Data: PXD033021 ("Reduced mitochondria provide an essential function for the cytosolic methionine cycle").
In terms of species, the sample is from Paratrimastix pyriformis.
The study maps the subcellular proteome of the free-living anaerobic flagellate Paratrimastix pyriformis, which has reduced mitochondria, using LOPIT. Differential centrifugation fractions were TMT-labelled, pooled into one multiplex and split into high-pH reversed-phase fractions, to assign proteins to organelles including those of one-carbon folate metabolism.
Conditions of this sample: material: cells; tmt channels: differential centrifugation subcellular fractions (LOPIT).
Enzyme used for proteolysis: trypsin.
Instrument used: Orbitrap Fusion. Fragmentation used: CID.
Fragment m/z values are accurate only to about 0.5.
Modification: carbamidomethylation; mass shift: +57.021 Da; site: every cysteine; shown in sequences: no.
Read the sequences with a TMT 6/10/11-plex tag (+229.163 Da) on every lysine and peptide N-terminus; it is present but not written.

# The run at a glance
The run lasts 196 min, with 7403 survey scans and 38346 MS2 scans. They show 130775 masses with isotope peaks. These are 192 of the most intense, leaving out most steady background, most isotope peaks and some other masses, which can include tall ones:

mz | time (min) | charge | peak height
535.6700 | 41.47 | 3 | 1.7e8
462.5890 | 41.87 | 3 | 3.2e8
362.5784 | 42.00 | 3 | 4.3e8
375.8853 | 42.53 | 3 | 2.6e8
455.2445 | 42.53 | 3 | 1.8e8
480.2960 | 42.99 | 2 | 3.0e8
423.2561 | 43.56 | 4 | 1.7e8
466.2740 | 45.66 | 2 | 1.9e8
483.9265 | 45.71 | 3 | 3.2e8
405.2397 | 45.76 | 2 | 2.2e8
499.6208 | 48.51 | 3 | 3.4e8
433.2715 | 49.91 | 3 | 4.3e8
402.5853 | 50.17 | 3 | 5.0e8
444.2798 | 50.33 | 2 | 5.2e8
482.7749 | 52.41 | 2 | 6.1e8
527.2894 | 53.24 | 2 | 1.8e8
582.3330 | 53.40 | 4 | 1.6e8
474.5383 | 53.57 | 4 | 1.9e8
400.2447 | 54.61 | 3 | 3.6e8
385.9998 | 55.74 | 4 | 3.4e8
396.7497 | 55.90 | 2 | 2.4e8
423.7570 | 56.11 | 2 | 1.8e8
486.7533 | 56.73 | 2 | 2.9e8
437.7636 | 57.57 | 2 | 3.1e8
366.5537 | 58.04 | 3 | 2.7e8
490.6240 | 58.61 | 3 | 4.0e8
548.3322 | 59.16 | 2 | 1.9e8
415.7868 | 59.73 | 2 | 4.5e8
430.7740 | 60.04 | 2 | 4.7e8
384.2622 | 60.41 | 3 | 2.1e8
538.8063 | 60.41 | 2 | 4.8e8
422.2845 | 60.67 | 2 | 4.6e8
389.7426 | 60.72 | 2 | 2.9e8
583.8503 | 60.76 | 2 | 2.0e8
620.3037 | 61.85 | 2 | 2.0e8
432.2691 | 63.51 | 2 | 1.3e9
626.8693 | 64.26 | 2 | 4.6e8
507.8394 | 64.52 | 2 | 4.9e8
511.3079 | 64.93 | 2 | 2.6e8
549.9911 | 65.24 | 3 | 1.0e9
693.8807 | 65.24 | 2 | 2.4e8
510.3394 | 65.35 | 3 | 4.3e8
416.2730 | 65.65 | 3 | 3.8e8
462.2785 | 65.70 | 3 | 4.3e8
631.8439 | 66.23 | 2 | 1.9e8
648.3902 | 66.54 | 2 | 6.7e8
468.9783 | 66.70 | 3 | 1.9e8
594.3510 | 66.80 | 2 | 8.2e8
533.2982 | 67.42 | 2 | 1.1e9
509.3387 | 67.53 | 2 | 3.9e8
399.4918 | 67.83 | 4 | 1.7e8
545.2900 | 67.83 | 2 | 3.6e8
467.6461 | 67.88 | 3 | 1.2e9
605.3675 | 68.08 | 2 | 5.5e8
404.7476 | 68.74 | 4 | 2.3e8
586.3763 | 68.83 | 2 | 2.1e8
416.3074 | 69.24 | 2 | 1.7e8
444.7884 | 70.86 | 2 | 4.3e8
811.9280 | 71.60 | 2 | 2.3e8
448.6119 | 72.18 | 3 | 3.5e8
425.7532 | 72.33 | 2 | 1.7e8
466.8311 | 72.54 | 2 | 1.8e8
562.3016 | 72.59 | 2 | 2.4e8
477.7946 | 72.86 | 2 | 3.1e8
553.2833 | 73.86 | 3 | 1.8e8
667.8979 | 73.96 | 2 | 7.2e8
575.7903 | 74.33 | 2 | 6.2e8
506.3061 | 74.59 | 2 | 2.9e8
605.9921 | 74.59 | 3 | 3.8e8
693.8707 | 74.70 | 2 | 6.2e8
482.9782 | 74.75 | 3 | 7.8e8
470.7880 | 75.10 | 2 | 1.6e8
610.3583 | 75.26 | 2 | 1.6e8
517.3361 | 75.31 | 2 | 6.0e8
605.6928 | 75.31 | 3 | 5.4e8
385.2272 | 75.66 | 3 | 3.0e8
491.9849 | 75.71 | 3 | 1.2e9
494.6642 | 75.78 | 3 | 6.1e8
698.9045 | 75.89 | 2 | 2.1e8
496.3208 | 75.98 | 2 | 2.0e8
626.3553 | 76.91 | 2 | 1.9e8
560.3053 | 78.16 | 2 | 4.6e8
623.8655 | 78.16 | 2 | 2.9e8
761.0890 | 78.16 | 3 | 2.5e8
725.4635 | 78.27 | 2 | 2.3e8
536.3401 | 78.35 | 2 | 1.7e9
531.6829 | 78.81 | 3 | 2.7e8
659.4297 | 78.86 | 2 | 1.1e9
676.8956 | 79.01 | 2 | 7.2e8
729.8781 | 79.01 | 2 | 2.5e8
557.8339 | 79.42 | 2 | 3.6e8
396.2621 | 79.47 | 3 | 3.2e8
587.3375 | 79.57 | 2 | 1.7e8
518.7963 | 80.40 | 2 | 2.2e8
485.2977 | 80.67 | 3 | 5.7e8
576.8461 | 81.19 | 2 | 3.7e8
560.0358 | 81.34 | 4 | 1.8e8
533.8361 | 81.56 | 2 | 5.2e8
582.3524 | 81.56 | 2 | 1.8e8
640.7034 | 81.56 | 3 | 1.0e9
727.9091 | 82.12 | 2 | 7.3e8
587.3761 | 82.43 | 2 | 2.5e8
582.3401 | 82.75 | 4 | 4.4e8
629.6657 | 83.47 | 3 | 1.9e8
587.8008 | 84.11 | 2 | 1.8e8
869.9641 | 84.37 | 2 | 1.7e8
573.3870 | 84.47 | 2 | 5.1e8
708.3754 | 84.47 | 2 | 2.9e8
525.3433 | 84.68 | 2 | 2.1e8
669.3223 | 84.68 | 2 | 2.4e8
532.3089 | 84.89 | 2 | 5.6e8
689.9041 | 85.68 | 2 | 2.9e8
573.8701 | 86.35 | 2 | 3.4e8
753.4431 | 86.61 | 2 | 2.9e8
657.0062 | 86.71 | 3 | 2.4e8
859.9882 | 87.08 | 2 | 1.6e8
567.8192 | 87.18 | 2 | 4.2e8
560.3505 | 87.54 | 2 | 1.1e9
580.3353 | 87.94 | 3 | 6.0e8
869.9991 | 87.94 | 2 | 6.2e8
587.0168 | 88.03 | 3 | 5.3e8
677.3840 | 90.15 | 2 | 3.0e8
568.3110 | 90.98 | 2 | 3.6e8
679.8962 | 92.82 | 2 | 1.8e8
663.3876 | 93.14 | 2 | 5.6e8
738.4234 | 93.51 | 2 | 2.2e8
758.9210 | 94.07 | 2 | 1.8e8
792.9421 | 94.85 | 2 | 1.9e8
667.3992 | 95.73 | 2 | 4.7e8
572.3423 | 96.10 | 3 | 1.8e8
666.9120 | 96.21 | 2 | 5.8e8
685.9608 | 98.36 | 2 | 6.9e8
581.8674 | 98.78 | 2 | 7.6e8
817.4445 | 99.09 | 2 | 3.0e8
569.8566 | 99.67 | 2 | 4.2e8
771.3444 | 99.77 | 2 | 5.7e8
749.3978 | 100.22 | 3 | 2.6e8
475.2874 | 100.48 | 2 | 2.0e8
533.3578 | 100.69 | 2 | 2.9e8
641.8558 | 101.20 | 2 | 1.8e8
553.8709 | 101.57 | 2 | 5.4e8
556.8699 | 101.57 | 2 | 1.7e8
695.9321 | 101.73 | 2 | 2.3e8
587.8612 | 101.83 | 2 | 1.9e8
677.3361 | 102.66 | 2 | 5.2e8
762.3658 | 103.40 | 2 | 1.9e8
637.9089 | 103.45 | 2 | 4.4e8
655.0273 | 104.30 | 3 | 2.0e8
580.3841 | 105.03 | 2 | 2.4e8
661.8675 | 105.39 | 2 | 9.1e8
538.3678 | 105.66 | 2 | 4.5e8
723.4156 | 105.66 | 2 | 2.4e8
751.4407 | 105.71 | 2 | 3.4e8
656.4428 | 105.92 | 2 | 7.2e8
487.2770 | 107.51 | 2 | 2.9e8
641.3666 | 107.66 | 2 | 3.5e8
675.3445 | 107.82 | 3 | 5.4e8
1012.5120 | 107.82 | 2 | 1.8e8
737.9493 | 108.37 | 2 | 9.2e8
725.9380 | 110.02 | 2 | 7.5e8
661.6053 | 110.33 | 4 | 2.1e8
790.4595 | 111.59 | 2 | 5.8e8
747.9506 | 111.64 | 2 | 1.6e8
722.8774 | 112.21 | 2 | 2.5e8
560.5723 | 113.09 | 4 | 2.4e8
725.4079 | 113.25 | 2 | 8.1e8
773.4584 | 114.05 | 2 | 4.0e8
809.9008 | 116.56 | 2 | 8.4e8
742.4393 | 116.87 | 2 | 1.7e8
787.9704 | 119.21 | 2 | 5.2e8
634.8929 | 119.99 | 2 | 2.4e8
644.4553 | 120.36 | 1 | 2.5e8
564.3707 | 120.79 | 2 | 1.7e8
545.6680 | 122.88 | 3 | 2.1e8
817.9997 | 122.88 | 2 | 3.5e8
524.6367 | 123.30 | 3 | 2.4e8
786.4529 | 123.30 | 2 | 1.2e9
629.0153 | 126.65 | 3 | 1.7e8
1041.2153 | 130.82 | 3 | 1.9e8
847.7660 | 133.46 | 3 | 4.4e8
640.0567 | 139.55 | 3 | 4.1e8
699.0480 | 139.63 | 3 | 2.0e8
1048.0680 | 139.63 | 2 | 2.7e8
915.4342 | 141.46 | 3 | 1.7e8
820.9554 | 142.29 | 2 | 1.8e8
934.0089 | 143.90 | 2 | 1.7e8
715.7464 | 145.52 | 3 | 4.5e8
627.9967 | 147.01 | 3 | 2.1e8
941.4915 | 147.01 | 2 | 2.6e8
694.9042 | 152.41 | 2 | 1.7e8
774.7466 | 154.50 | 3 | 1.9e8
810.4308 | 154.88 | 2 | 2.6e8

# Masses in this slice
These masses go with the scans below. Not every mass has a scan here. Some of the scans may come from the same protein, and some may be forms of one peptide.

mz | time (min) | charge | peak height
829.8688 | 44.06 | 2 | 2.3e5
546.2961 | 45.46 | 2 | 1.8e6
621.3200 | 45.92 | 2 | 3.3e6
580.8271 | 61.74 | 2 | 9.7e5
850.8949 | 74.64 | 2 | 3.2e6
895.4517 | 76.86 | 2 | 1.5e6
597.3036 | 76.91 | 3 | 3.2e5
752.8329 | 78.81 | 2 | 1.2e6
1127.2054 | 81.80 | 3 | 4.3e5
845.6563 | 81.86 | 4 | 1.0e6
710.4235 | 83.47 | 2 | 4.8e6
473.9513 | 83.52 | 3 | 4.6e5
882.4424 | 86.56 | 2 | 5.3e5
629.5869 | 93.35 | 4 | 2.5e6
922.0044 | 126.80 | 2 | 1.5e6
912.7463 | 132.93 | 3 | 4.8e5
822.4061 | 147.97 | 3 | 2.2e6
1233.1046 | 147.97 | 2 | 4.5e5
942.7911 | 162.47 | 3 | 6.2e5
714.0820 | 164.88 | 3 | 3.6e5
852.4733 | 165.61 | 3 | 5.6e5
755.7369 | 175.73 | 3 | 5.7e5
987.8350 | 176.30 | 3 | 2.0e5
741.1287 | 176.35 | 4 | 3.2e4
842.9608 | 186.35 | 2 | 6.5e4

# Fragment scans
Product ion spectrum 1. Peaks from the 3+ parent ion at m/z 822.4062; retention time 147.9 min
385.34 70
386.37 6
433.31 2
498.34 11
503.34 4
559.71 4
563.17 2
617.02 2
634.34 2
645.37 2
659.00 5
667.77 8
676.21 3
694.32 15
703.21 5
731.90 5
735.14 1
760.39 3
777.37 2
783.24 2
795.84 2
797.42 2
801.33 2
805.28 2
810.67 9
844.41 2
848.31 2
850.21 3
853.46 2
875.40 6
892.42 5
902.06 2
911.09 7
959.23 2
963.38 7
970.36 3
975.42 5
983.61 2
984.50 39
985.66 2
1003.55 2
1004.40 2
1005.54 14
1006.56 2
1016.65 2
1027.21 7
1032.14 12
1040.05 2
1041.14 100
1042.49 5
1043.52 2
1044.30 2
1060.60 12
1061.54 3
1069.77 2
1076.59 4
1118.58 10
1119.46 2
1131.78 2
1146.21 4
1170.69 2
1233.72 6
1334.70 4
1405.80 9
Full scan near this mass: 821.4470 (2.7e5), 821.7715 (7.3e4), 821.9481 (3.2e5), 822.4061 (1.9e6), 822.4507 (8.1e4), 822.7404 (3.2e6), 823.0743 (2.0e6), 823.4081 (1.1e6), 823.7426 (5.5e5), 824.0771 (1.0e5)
Peak annotations: 385.34 [y3], 386.37 [y3 M+1], 498.34 [y4], 617.02 [y11²⁺], 645.37 [y5], 659.00 [b9-H2O²⁺], 667.77 [b9²⁺], 694.32 [b10-H2O²⁺], 731.90 [b11²⁺], 777.37 [b4], 892.42 [b5], 911.09 [b14²⁺], 984.50 [b15²⁺], 1003.55 [y8], 1004.40 [y8 M+1], 1005.54 [b6], 1006.56 [b6 M+1], 1032.14 [b16-H2O²⁺], 1041.14 [b16²⁺], 1060.60 [y9], 1118.58 [b7], 1119.46 [b7 M+1], 1146.21 [b18²⁺], 1233.72 [b8], 1334.70 [b9], 1405.80 [b10]
Peptide call: NCCLDILDTAGQDDFIPLR (0.99)
From: Ras small GTPase (PAPYR_6412, A0ABQ8UJA1)

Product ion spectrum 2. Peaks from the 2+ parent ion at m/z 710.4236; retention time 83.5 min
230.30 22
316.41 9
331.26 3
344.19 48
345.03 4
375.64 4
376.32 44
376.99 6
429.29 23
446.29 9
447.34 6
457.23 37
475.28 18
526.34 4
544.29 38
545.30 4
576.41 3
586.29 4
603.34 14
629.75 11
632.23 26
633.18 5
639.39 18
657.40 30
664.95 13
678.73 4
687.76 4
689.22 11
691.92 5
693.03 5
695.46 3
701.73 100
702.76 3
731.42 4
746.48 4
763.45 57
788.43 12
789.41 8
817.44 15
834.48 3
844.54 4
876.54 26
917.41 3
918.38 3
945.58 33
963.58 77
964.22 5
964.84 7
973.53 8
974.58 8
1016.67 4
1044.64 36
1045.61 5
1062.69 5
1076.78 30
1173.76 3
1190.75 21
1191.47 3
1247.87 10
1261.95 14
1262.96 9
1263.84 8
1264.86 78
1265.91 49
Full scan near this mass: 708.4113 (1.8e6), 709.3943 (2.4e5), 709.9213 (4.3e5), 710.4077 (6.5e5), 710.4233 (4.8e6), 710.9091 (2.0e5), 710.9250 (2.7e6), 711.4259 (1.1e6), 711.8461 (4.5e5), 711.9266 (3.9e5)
Peak annotations: 344.19 [b1], 376.32 [y1], 429.29 [a2], 457.23 [b2], 475.28 [y2], 526.34 [b3-H2O], 544.29 [b3], 545.30 [b3 M+1], 586.29 [y3-NH3], 603.34 [y3], 639.39 [b4-H2O], 657.40 [b4], 701.73 [p-H2O²⁺], 746.48 [y4-NH3], 763.45 [y4], 817.44 [b5], 876.54 [y5], 945.58 [b6], 963.58 [y6], 1016.67 [a7], 1044.64 [b7], 1045.61 [b7 M+1], 1076.78 [y7]
Peptide call: NISICQVK (0.99)
From: Ubiquitinconjugating enzyme subfamily protein (PAPYR_6789, A0ABQ8UK41)

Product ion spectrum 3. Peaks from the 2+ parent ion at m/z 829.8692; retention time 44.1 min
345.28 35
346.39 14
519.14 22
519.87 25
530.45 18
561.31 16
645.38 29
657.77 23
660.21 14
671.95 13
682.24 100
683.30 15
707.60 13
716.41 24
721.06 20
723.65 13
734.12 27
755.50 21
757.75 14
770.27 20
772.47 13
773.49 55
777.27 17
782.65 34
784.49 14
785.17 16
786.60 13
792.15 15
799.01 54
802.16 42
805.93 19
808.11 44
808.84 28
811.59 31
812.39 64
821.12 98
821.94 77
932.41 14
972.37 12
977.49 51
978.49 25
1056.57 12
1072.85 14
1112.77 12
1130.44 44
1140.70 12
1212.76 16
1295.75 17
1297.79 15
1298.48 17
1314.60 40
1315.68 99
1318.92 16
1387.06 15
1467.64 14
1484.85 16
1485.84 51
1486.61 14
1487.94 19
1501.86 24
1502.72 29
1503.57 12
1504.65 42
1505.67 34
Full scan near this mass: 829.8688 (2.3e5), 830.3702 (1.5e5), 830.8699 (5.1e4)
Peak annotations: 345.28 [b1], 530.45 [b3], 657.77 [y12²⁺], 682.24 [y6], 683.30 [y6 M+1], 811.59 [y7], 821.12 [p-H2O²⁺], 977.49 [b7], 978.49 [b7 M+1], 1314.60 [y12], 1467.64 [b12-NH3]
Peptide call: DGQGTCEYATGDR (0.99)
From: MORN repeat protein (PAPYR_3777, A0ABQ8ULJ1)

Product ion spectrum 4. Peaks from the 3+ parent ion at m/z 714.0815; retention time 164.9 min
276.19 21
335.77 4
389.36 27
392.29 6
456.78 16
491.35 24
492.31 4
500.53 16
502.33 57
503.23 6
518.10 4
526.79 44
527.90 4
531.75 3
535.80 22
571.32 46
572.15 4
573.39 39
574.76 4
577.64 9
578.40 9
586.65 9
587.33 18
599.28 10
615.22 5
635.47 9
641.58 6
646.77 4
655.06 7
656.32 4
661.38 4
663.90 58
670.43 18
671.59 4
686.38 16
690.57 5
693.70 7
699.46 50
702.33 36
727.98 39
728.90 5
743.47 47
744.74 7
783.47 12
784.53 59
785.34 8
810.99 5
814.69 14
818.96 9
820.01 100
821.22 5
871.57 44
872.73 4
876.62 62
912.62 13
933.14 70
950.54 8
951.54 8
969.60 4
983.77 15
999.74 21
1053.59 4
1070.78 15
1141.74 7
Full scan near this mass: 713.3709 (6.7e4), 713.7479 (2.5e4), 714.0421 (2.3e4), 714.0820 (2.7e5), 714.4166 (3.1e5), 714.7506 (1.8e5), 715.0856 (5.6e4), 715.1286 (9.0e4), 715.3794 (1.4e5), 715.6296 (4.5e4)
Peak annotations: 276.19 [y2], 389.36 [y3], 456.78 [b7²⁺], 502.33 [y4], 503.23 [y4 M+1], 535.80 [y11²⁺], 571.32 [y12²⁺ or b10²⁺], 573.39 [y5], 599.28 [b4], 615.22 [y13²⁺], 635.47 [b11²⁺], 655.06 [b12-H2O²⁺], 663.90 [b12²⁺], 670.43 [b5], 671.59 [b5 M+1], 686.38 [y6], 690.57 [b13-H2O²⁺], 699.46 [b13²⁺], 727.98 [b14²⁺], 743.47 [y7], 783.47 [b6], 784.53 [b15²⁺], 810.99 [b16-H2O²⁺], 814.69 [y8], 820.01 [b16²⁺], 871.57 [y9], 872.73 [y9 M+1], 876.62 [b17²⁺], 912.62 [b7], 933.14 [b18²⁺], 983.77 [b19²⁺], 999.74 [y10 or b8], 1070.78 [y11 or b9]
Peptide call: NALAAIESAAQGAGLALITR (0.99)
From: Uncharacterized protein (PAPYR_165, A0ABQ8UV15)

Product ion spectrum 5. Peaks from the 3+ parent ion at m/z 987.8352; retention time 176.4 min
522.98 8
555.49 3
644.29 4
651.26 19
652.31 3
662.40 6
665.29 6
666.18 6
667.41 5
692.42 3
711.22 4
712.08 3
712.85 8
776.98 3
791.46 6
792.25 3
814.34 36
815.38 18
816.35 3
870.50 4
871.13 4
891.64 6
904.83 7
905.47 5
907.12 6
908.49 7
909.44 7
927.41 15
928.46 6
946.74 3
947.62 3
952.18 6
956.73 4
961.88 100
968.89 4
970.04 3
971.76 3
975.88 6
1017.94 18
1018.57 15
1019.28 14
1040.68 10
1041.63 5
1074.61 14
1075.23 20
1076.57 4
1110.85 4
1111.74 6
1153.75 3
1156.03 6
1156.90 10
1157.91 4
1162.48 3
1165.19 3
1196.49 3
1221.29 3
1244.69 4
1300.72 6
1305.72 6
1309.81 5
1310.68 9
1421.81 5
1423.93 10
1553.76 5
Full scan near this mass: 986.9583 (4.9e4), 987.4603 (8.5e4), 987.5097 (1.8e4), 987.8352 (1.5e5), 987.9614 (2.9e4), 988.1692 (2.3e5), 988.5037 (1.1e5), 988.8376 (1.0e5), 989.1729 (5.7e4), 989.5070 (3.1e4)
Peak annotations: 644.29 [b4], 651.26 [y5], 652.31 [y5 M+1], 776.98 [b12²⁺], 791.46 [b5], 814.34 [y6], 815.38 [y6 M+1], 927.41 [y7], 928.46 [y7 M+1], 961.88 [b15²⁺], 1017.94 [b16²⁺], 1040.68 [y8], 1041.63 [y8 M+1], 1074.61 [b17²⁺], 1310.68 [b10]
Peptide call: DADLFVGYEALEQQLLLYQCSTR (0.99)
From: Translation initiation factor eIF2B subunit epsilon (PAPYR_7385, A0ABQ8UH58)

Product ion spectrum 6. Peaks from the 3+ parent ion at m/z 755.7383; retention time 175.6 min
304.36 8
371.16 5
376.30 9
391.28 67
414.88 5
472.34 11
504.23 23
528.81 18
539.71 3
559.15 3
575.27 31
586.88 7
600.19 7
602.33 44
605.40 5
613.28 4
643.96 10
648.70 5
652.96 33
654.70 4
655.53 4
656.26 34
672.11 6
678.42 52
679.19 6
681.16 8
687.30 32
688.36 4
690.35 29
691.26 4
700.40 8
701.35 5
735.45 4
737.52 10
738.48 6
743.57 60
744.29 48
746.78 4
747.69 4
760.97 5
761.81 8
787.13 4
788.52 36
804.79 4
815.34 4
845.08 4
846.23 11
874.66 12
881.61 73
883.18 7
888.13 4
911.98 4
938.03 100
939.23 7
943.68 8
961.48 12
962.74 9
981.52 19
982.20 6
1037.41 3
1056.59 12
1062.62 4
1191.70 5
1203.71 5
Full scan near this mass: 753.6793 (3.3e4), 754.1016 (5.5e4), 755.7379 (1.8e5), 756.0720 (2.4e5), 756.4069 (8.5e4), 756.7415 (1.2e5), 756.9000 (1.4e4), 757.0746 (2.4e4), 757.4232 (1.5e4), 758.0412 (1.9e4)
Peak annotations: 304.36 [y2], 391.28 [y3], 472.34 [y9-H2O²⁺ or b7²⁺], 504.23 [y4], 528.81 [b8²⁺], 575.27 [y5], 602.33 [b9²⁺], 605.40 [y11²⁺], 643.96 [b10-H2O²⁺], 652.96 [b10²⁺], 687.30 [b11-H2O²⁺], 690.35 [y6], 691.26 [y6 M+1], 700.40 [b5], 701.35 [b5 M+1], 788.52 [b13²⁺], 846.23 [b14²⁺], 874.66 [y8], 881.61 [b15²⁺], 938.03 [b16²⁺], 961.48 [y9], 981.52 [b17²⁺], 1056.59 [b8], 1062.62 [y10], 1203.71 [b9]
Peptide call: SNVGINELFTSIADAISER (0.99)
From: Ras-related protein Rab-5A (PAPYR_4052, A0ABQ8UTA4)

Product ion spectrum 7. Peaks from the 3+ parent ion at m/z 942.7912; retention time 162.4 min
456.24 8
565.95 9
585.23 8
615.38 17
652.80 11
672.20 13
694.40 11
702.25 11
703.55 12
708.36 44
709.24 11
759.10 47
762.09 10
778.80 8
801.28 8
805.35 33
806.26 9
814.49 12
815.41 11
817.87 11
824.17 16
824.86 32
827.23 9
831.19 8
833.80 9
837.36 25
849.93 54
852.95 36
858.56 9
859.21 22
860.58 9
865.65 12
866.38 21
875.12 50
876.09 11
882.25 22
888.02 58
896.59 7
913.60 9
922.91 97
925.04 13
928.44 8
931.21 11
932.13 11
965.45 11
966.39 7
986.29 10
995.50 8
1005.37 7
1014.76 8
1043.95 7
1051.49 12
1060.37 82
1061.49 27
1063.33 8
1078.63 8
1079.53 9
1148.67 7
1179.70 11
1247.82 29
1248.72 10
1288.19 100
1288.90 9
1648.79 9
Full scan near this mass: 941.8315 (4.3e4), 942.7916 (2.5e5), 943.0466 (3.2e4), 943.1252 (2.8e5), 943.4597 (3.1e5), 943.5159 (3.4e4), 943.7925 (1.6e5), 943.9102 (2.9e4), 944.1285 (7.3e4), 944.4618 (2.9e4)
Peak annotations: 585.23 [b4-H2O], 694.40 [b12-H2O²⁺], 702.25 [b5], 703.55 [b12²⁺], 708.36 [y6], 709.24 [y6 M+1], 759.10 [b13-H2O²⁺], 824.86 [b14²⁺], 831.19 [y15-H2O²⁺], 837.36 [y7], 875.12 [b15²⁺], 965.45 [y8], 966.39 [y8 M+1], 995.50 [b17²⁺], 1060.37 [b18²⁺], 1078.63 [y9], 1148.67 [b9], 1179.70 [y10]
Peptide call: QSGTVDDESVGTEITLQEPMNLSF (0.90)
From: DNA sliding clamp PCNA (PAPYR_299, A0ABQ8UY56)

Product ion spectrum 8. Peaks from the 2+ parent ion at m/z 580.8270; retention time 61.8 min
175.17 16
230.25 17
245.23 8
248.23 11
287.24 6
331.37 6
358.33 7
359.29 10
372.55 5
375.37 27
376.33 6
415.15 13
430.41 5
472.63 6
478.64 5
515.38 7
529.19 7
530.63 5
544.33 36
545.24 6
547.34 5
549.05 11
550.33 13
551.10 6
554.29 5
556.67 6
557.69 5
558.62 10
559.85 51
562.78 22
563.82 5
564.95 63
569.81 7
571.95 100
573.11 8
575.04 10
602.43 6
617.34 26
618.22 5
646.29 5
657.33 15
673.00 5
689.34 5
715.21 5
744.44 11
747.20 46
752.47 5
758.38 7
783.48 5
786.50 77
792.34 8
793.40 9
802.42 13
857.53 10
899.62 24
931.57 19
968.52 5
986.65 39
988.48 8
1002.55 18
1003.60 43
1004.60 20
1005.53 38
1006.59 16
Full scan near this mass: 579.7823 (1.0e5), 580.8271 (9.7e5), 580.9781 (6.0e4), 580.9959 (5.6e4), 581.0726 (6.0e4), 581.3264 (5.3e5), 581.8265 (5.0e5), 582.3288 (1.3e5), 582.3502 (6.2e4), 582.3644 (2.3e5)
Peak annotations: 175.17 [y1], 245.23 [y2-NH3], 287.24 [b1], 358.33 [y3-NH3], 375.37 [y3], 376.33 [y3 M+1], 415.15 [b2], 544.33 [b3], 545.24 [b3 M+1], 571.95 [p-H2O²⁺], 617.34 [y5], 618.22 [y5 M+1], 657.33 [b4], 786.50 [b5], 857.53 [y7-NH3], 899.62 [b6], 968.52 [b7-H2O], 986.65 [b7]
Peptide call: GQELELSR (0.99)
From: Translation initiation factor eIF2B subunit epsilon (PAPYR_7385, A0ABQ8UH58)

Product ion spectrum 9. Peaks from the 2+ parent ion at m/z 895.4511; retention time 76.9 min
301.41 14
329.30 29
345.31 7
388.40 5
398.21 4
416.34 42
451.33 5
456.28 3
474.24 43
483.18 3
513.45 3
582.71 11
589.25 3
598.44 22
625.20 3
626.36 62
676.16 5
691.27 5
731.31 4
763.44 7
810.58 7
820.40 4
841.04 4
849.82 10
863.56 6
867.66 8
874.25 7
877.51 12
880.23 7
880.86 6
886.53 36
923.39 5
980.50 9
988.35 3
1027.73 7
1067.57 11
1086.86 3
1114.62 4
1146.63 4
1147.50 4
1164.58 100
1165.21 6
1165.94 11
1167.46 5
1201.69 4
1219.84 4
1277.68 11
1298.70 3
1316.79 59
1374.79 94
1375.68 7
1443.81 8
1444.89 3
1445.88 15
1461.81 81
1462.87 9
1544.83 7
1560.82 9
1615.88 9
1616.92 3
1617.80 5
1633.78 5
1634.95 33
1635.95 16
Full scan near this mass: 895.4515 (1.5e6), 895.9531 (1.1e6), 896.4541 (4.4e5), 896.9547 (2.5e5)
Peak annotations: 301.41 [a1], 329.30 [b1], 345.31 [y3], 388.40 [a2], 398.21 [b2-H2O], 416.34 [b2], 456.28 [y4-H2O], 474.24 [y4], 513.45 [b3], 582.71 [y11²⁺], 589.25 [y5], 598.44 [a4], 626.36 [b4], 763.44 [y7], 810.58 [b6], 867.66 [b7], 886.53 [p-H2O²⁺], 923.39 [y8], 980.50 [y9], 1027.73 [b8], 1067.57 [y10], 1114.62 [b9], 1146.63 [y11-H2O], 1147.50 [y11-NH3], 1164.58 [y11], 1201.69 [b10], 1277.68 [y12], 1298.70 [b11-H2O], 1316.79 [b11], 1374.79 [y13], 1375.68 [y13 M+1], 1443.81 [y14-H2O], 1444.89 [y14-H2O M+1], 1445.88 [b12], 1461.81 [y14], 1462.87 [y14 M+1], 1544.83 [b13], 1615.88 [b14], 1616.92 [b14 M+1]
Peptide call: VSPLPSGCSSDEVAR (0.99)
From: Ubiquitinconjugating enzyme subfamily protein (PAPYR_6789, A0ABQ8UK41)

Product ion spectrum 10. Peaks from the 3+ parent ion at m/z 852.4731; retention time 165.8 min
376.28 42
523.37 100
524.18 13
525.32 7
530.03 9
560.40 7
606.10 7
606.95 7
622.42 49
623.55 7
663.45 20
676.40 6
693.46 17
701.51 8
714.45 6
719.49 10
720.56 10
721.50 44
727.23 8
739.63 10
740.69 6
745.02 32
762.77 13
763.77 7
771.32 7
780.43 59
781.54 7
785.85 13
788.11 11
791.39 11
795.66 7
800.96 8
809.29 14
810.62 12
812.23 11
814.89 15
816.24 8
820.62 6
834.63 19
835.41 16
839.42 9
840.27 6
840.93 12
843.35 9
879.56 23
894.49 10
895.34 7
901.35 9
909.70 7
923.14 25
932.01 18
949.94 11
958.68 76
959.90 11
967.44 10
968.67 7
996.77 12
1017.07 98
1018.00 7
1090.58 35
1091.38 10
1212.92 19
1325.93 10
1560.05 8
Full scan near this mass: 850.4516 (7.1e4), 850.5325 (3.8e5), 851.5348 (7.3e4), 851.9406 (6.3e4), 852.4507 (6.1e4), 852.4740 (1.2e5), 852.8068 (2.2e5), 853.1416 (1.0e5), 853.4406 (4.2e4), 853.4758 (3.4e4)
Peak annotations: 376.28 [y1], 523.37 [y2], 524.18 [y2 M+1], 622.42 [y3], 623.55 [y3 M+1], 663.45 [b10²⁺ or y10-H2O²⁺], 676.40 [y4-NH3], 693.46 [y4], 745.02 [b11²⁺], 780.43 [y5 or b12²⁺], 814.89 [b13-H2O²⁺], 879.56 [b14-H2O²⁺], 901.35 [y14²⁺], 909.70 [y6], 923.14 [b15-H2O²⁺], 932.01 [b15²⁺], 958.68 [b16-H2O²⁺], 967.44 [b16²⁺], 1017.07 [b17²⁺], 1090.58 [b18²⁺]
Peptide call: IDLLAQDDVLYASESAVFK (0.99)
From: Ras small GTPase (PAPYR_6412, A0ABQ8UJA1)

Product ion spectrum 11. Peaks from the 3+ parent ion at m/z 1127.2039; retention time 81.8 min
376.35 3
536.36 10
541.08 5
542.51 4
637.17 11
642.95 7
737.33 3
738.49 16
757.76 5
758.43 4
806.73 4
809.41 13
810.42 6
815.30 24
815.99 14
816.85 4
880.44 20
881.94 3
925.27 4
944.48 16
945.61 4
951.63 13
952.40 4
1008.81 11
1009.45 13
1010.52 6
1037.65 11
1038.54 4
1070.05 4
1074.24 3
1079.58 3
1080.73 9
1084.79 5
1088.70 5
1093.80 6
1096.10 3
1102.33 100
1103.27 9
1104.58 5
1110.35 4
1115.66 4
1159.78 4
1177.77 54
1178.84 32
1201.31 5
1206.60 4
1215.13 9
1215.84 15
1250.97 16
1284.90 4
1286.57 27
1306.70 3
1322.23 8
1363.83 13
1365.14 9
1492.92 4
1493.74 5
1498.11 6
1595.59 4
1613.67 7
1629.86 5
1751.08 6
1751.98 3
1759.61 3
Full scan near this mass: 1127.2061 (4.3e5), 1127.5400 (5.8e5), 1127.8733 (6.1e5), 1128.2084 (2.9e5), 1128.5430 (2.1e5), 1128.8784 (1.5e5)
Peak annotations: 376.35 [y1], 536.36 [y2], 541.08 [y8²⁺], 637.17 [y3], 642.95 [b11²⁺], 738.49 [y4], 809.41 [y5], 810.42 [y5 M+1], 815.30 [b14²⁺], 944.48 [b16²⁺], 951.63 [y7], 1009.45 [b17²⁺], 1037.65 [b18²⁺], 1080.73 [y8], 1084.79 [b9], 1102.33 [b19²⁺], 1159.78 [y9-H2O], 1177.77 [y9], 1178.84 [y9 M+1], 1215.13 [b21²⁺], 1250.97 [b22²⁺], 1284.90 [b11], 1286.57 [b23²⁺], 1306.70 [y10], 1363.83 [y11], 1492.92 [y12], 1493.74 [b27-H2O²⁺], 1629.86 [b14], 1751.08 [y14], 1751.98 [y14 M+1]
Peptide call: RPTFGPGAAAETEDEEEGEPEAAATTCK (0.99)
From: Translation initiation factor eIF2B subunit epsilon (PAPYR_7385, A0ABQ8UH58)

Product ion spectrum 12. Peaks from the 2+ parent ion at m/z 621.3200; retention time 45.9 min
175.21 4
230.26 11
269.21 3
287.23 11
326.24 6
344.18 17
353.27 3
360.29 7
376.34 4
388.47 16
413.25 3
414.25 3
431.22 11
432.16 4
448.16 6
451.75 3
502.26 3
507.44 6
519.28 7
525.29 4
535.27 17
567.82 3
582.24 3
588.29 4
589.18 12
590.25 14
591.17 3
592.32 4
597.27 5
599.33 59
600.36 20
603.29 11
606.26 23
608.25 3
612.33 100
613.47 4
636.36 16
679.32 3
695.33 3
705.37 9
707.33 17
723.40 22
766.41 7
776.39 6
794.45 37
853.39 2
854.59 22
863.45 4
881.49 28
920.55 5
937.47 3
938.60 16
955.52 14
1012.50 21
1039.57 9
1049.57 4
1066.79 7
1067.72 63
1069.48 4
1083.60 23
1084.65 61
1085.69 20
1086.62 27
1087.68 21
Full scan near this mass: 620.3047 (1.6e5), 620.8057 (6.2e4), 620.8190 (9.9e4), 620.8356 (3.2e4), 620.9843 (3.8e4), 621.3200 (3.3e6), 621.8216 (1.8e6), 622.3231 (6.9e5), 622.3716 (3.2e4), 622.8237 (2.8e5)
Peak annotations: 175.21 [y1], 287.23 [b1], 344.18 [y3-NH3], 360.29 [a2], 388.47 [b2], 431.22 [y4-NH3], 432.16 [y4-NH3 M+1], 448.16 [y4], 502.26 [y5-NH3], 507.44 [a3], 519.28 [y5], 535.27 [b3], 588.29 [y6-H2O], 606.26 [y6], 612.33 [p-H2O²⁺], 636.36 [b4], 705.37 [b5-H2O], 707.33 [y7], 723.40 [b5], 766.41 [a6], 776.39 [b6-H2O], 794.45 [b6], 854.59 [y8], 863.45 [b7-H2O], 881.49 [b7], 920.55 [b8-H2O], 937.47 [y9-H2O], 938.60 [b8], 955.52 [y9], 1039.57 [a9], 1049.57 [b9-H2O], 1067.72 [b9]
Peptide call: GTFTSASGER (0.99)
From: MORN repeat protein (PAPYR_3777, A0ABQ8ULJ1)

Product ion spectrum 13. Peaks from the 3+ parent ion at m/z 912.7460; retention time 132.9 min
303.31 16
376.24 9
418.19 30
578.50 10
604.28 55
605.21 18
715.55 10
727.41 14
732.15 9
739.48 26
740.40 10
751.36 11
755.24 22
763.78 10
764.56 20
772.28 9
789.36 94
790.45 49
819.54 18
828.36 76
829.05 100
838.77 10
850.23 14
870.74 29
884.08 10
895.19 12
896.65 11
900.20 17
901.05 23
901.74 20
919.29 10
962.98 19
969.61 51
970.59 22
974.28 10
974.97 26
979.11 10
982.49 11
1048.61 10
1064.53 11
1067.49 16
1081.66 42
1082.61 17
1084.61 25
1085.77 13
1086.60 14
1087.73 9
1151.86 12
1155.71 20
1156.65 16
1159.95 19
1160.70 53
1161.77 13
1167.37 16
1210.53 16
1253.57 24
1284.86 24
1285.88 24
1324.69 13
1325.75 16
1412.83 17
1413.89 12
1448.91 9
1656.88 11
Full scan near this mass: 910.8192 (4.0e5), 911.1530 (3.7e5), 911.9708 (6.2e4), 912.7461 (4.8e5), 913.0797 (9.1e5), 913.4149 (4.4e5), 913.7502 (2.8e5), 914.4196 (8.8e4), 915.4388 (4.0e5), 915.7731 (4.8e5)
Peak annotations: 303.31 [y3], 418.19 [y4], 604.28 [y5], 605.21 [y5 M+1], 739.48 [b5], 740.40 [b5 M+1], 789.36 [y7], 790.45 [y7 M+1], 819.54 [b13-H2O²⁺], 828.36 [b13²⁺], 901.05 [b14-H2O²⁺], 969.61 [b7], 970.59 [b7 M+1], 1081.66 [y9], 1082.61 [y9 M+1], 1084.61 [b8], 1085.77 [b8 M+1], 1155.71 [b9], 1156.65 [b9 M+1], 1159.95 [b18²⁺], 1210.53 [y10], 1284.86 [b10], 1285.88 [b10 M+1], 1324.69 [y11], 1412.83 [b11], 1413.89 [b11 M+1]
Peptide call: TGFGFMVDAEQNEYEGQWDAGR (0.99)
From: MORN repeat protein (PAPYR_3777, A0ABQ8ULJ1)

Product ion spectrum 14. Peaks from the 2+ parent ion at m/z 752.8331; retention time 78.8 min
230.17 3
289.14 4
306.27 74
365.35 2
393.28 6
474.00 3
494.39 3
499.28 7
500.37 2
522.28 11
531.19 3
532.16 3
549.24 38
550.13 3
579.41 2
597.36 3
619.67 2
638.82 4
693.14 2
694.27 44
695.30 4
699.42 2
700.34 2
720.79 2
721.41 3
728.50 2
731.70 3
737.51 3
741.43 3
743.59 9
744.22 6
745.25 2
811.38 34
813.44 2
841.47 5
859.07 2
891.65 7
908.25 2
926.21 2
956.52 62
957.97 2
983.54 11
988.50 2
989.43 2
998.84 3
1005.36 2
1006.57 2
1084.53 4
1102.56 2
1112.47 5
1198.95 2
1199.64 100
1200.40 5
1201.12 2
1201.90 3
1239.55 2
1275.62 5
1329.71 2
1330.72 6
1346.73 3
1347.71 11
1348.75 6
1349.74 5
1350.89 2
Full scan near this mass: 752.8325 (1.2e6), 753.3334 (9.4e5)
Peak annotations: 289.14 [y2-NH3], 306.27 [y2], 365.35 [a1], 393.28 [b1], 494.39 [a2], 522.28 [b2], 531.19 [y4-H2O], 549.24 [y4], 550.13 [y4 M+1], 579.41 [b3], 694.27 [b4], 695.30 [b4 M+1], 743.59 [p-H2O²⁺], 811.38 [y6], 813.44 [a5], 841.47 [b5], 956.52 [b6], 983.54 [y8], 1084.53 [b7], 1112.47 [y9], 1199.64 [b8], 1330.72 [b9]
Peptide call: YEGDFDQDMR (0.99)
From: MORN repeat protein (PAPYR_3777, A0ABQ8ULJ1)

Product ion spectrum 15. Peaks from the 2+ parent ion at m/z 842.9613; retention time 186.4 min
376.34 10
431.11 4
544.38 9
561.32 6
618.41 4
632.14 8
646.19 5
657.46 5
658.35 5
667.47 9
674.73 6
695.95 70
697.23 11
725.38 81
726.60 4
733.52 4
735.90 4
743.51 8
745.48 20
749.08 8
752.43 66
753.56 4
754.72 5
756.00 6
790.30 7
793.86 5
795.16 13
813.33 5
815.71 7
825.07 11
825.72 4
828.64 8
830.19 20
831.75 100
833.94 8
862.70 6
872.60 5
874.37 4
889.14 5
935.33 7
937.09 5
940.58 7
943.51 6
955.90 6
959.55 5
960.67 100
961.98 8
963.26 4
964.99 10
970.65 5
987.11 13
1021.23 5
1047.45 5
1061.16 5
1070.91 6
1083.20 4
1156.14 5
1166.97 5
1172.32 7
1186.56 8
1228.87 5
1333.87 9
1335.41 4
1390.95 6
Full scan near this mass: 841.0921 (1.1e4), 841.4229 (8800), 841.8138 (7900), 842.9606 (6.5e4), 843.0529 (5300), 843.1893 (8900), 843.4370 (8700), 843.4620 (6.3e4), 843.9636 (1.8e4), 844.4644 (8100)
Peak annotations: 544.38 [b3-NH3], 561.32 [b3], 725.38 [y6], 745.48 [b5], 833.94 [p-H2O²⁺], 940.58 [y9], 960.67 [b8], 1186.56 [b10], 1333.87 [b11], 1390.95 [b12]
Peptide call: FLAALSGAPEFGLY (0.99)
From: Cilia- and flagella-associated protein 57 (PAPYR_3217, A0ABQ8UP30)

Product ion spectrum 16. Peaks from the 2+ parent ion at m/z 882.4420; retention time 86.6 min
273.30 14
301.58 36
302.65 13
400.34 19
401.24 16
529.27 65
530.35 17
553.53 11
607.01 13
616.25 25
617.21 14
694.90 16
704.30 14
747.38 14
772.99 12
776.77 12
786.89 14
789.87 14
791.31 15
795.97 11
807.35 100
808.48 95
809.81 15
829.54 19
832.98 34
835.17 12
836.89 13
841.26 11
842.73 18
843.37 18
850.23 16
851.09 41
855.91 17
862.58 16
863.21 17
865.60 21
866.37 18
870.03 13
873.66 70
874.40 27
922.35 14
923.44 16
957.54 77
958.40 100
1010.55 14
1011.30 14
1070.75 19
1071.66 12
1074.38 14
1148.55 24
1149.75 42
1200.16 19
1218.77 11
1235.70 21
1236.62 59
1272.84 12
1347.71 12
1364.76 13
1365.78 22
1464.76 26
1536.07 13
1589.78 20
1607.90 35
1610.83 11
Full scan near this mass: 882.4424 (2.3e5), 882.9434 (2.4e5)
Peak annotations: 273.30 [a1], 400.34 [b2], 529.27 [b3], 530.35 [b3 M+1], 616.25 [b4], 807.35 [y7], 842.73 [b6], 873.66 [p-H2O²⁺], 922.35 [y8], 957.54 [b7], 1070.75 [b8], 1071.66 [b8 M+1], 1148.55 [y10], 1235.70 [y11], 1347.71 [y12-NH3], 1364.76 [y12], 1589.78 [b13]
Peptide call: AVESPEDISNFNGR (0.99)
From: Uncharacterized protein (PAPYR_165, A0ABQ8UV15)

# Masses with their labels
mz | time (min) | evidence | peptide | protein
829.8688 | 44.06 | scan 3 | DGQGTCEYATGDR | MORN repeat protein (A0ABQ8ULJ1)
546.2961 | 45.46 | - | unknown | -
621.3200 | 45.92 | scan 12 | GTFTSASGER | MORN repeat protein (A0ABQ8ULJ1)
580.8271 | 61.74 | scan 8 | GQELELSR | Translation initiation factor eIF2B subunit epsilon (A0ABQ8UH58)
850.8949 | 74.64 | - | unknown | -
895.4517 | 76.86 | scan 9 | VSPLPSGCSSDEVAR | Ubiquitinconjugating enzyme subfamily protein (A0ABQ8UK41)
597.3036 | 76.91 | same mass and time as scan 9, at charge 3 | VSPLPSGCSSDEVAR | Ubiquitinconjugating enzyme subfamily protein (A0ABQ8UK41)
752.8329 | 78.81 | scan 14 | YEGDFDQDMR | MORN repeat protein (A0ABQ8ULJ1)
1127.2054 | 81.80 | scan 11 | RPTFGPGAAAETEDEEEGEPEAAATTCK | Translation initiation factor eIF2B subunit epsilon (A0ABQ8UH58)
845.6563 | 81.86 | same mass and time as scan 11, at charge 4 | RPTFGPGAAAETEDEEEGEPEAAATTCK | Translation initiation factor eIF2B subunit epsilon (A0ABQ8UH58)
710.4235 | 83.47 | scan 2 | NISICQVK | Ubiquitinconjugating enzyme subfamily protein (A0ABQ8UK41)
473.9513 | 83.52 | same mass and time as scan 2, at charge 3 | NISICQVK | Ubiquitinconjugating enzyme subfamily protein (A0ABQ8UK41)
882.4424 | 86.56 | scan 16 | AVESPEDISNFNGR | Uncharacterized protein (A0ABQ8UV15)
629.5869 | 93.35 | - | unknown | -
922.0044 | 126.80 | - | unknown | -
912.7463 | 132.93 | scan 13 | TGFGFMVDAEQNEYEGQWDAGR | MORN repeat protein (A0ABQ8ULJ1)
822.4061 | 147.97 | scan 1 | NCCLDILDTAGQDDFIPLR | Ras small GTPase (A0ABQ8UJA1)
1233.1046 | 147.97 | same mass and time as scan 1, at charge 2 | NCCLDILDTAGQDDFIPLR | Ras small GTPase (A0ABQ8UJA1)
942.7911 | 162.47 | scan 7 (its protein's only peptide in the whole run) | QSGTVDDESVGTEITLQEPMNLSF | DNA sliding clamp PCNA (A0ABQ8UY56) (rests on one peptide)
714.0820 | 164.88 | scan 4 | NALAAIESAAQGAGLALITR | Uncharacterized protein (A0ABQ8UV15)
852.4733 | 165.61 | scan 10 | IDLLAQDDVLYASESAVFK | Ras small GTPase (A0ABQ8UJA1)
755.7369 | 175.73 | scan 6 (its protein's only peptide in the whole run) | SNVGINELFTSIADAISER | Ras-related protein Rab-5A (A0ABQ8UTA4) (rests on one peptide)
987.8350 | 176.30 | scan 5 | DADLFVGYEALEQQLLLYQCSTR | Translation initiation factor eIF2B subunit epsilon (A0ABQ8UH58)
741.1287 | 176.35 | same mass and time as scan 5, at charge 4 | DADLFVGYEALEQQLLLYQCSTR | Translation initiation factor eIF2B subunit epsilon (A0ABQ8UH58)
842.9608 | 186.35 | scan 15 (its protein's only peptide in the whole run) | FLAALSGAPEFGLY | Cilia- and flagella-associated protein 57 (A0ABQ8UP30) (rests on one peptide)

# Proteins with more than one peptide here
- Scans 1 and 10: 2 peptides of Ras small GTPase (PAPYR_6412, A0ABQ8UJA1). These scans cover residues 54-72 and 141-159 of its 272 residues.
- Scans 2 and 9: 2 peptides of Ubiquitinconjugating enzyme subfamily protein (PAPYR_6789, A0ABQ8UK41). These scans cover residues 1349-1363 and 1375-1382 of its 1479 residues.
- Scans 3, 12, 13 and 14: 4 peptides of MORN repeat protein (PAPYR_3777, A0ABQ8ULJ1). These scans cover residues 19-28, 75-96, 121-133 and 307-316 of its 531 residues.
- Scans 4 and 16: 2 peptides of Uncharacterized protein (PAPYR_165, A0ABQ8UV15). These scans cover residues 98-111 and 198-217 of its 1027 residues.
- Scans 5, 8 and 11: 3 peptides of Translation initiation factor eIF2B subunit epsilon (PAPYR_7385, A0ABQ8UH58). These scans cover residues 213-235, 362-369 and 492-519 of its 778 residues.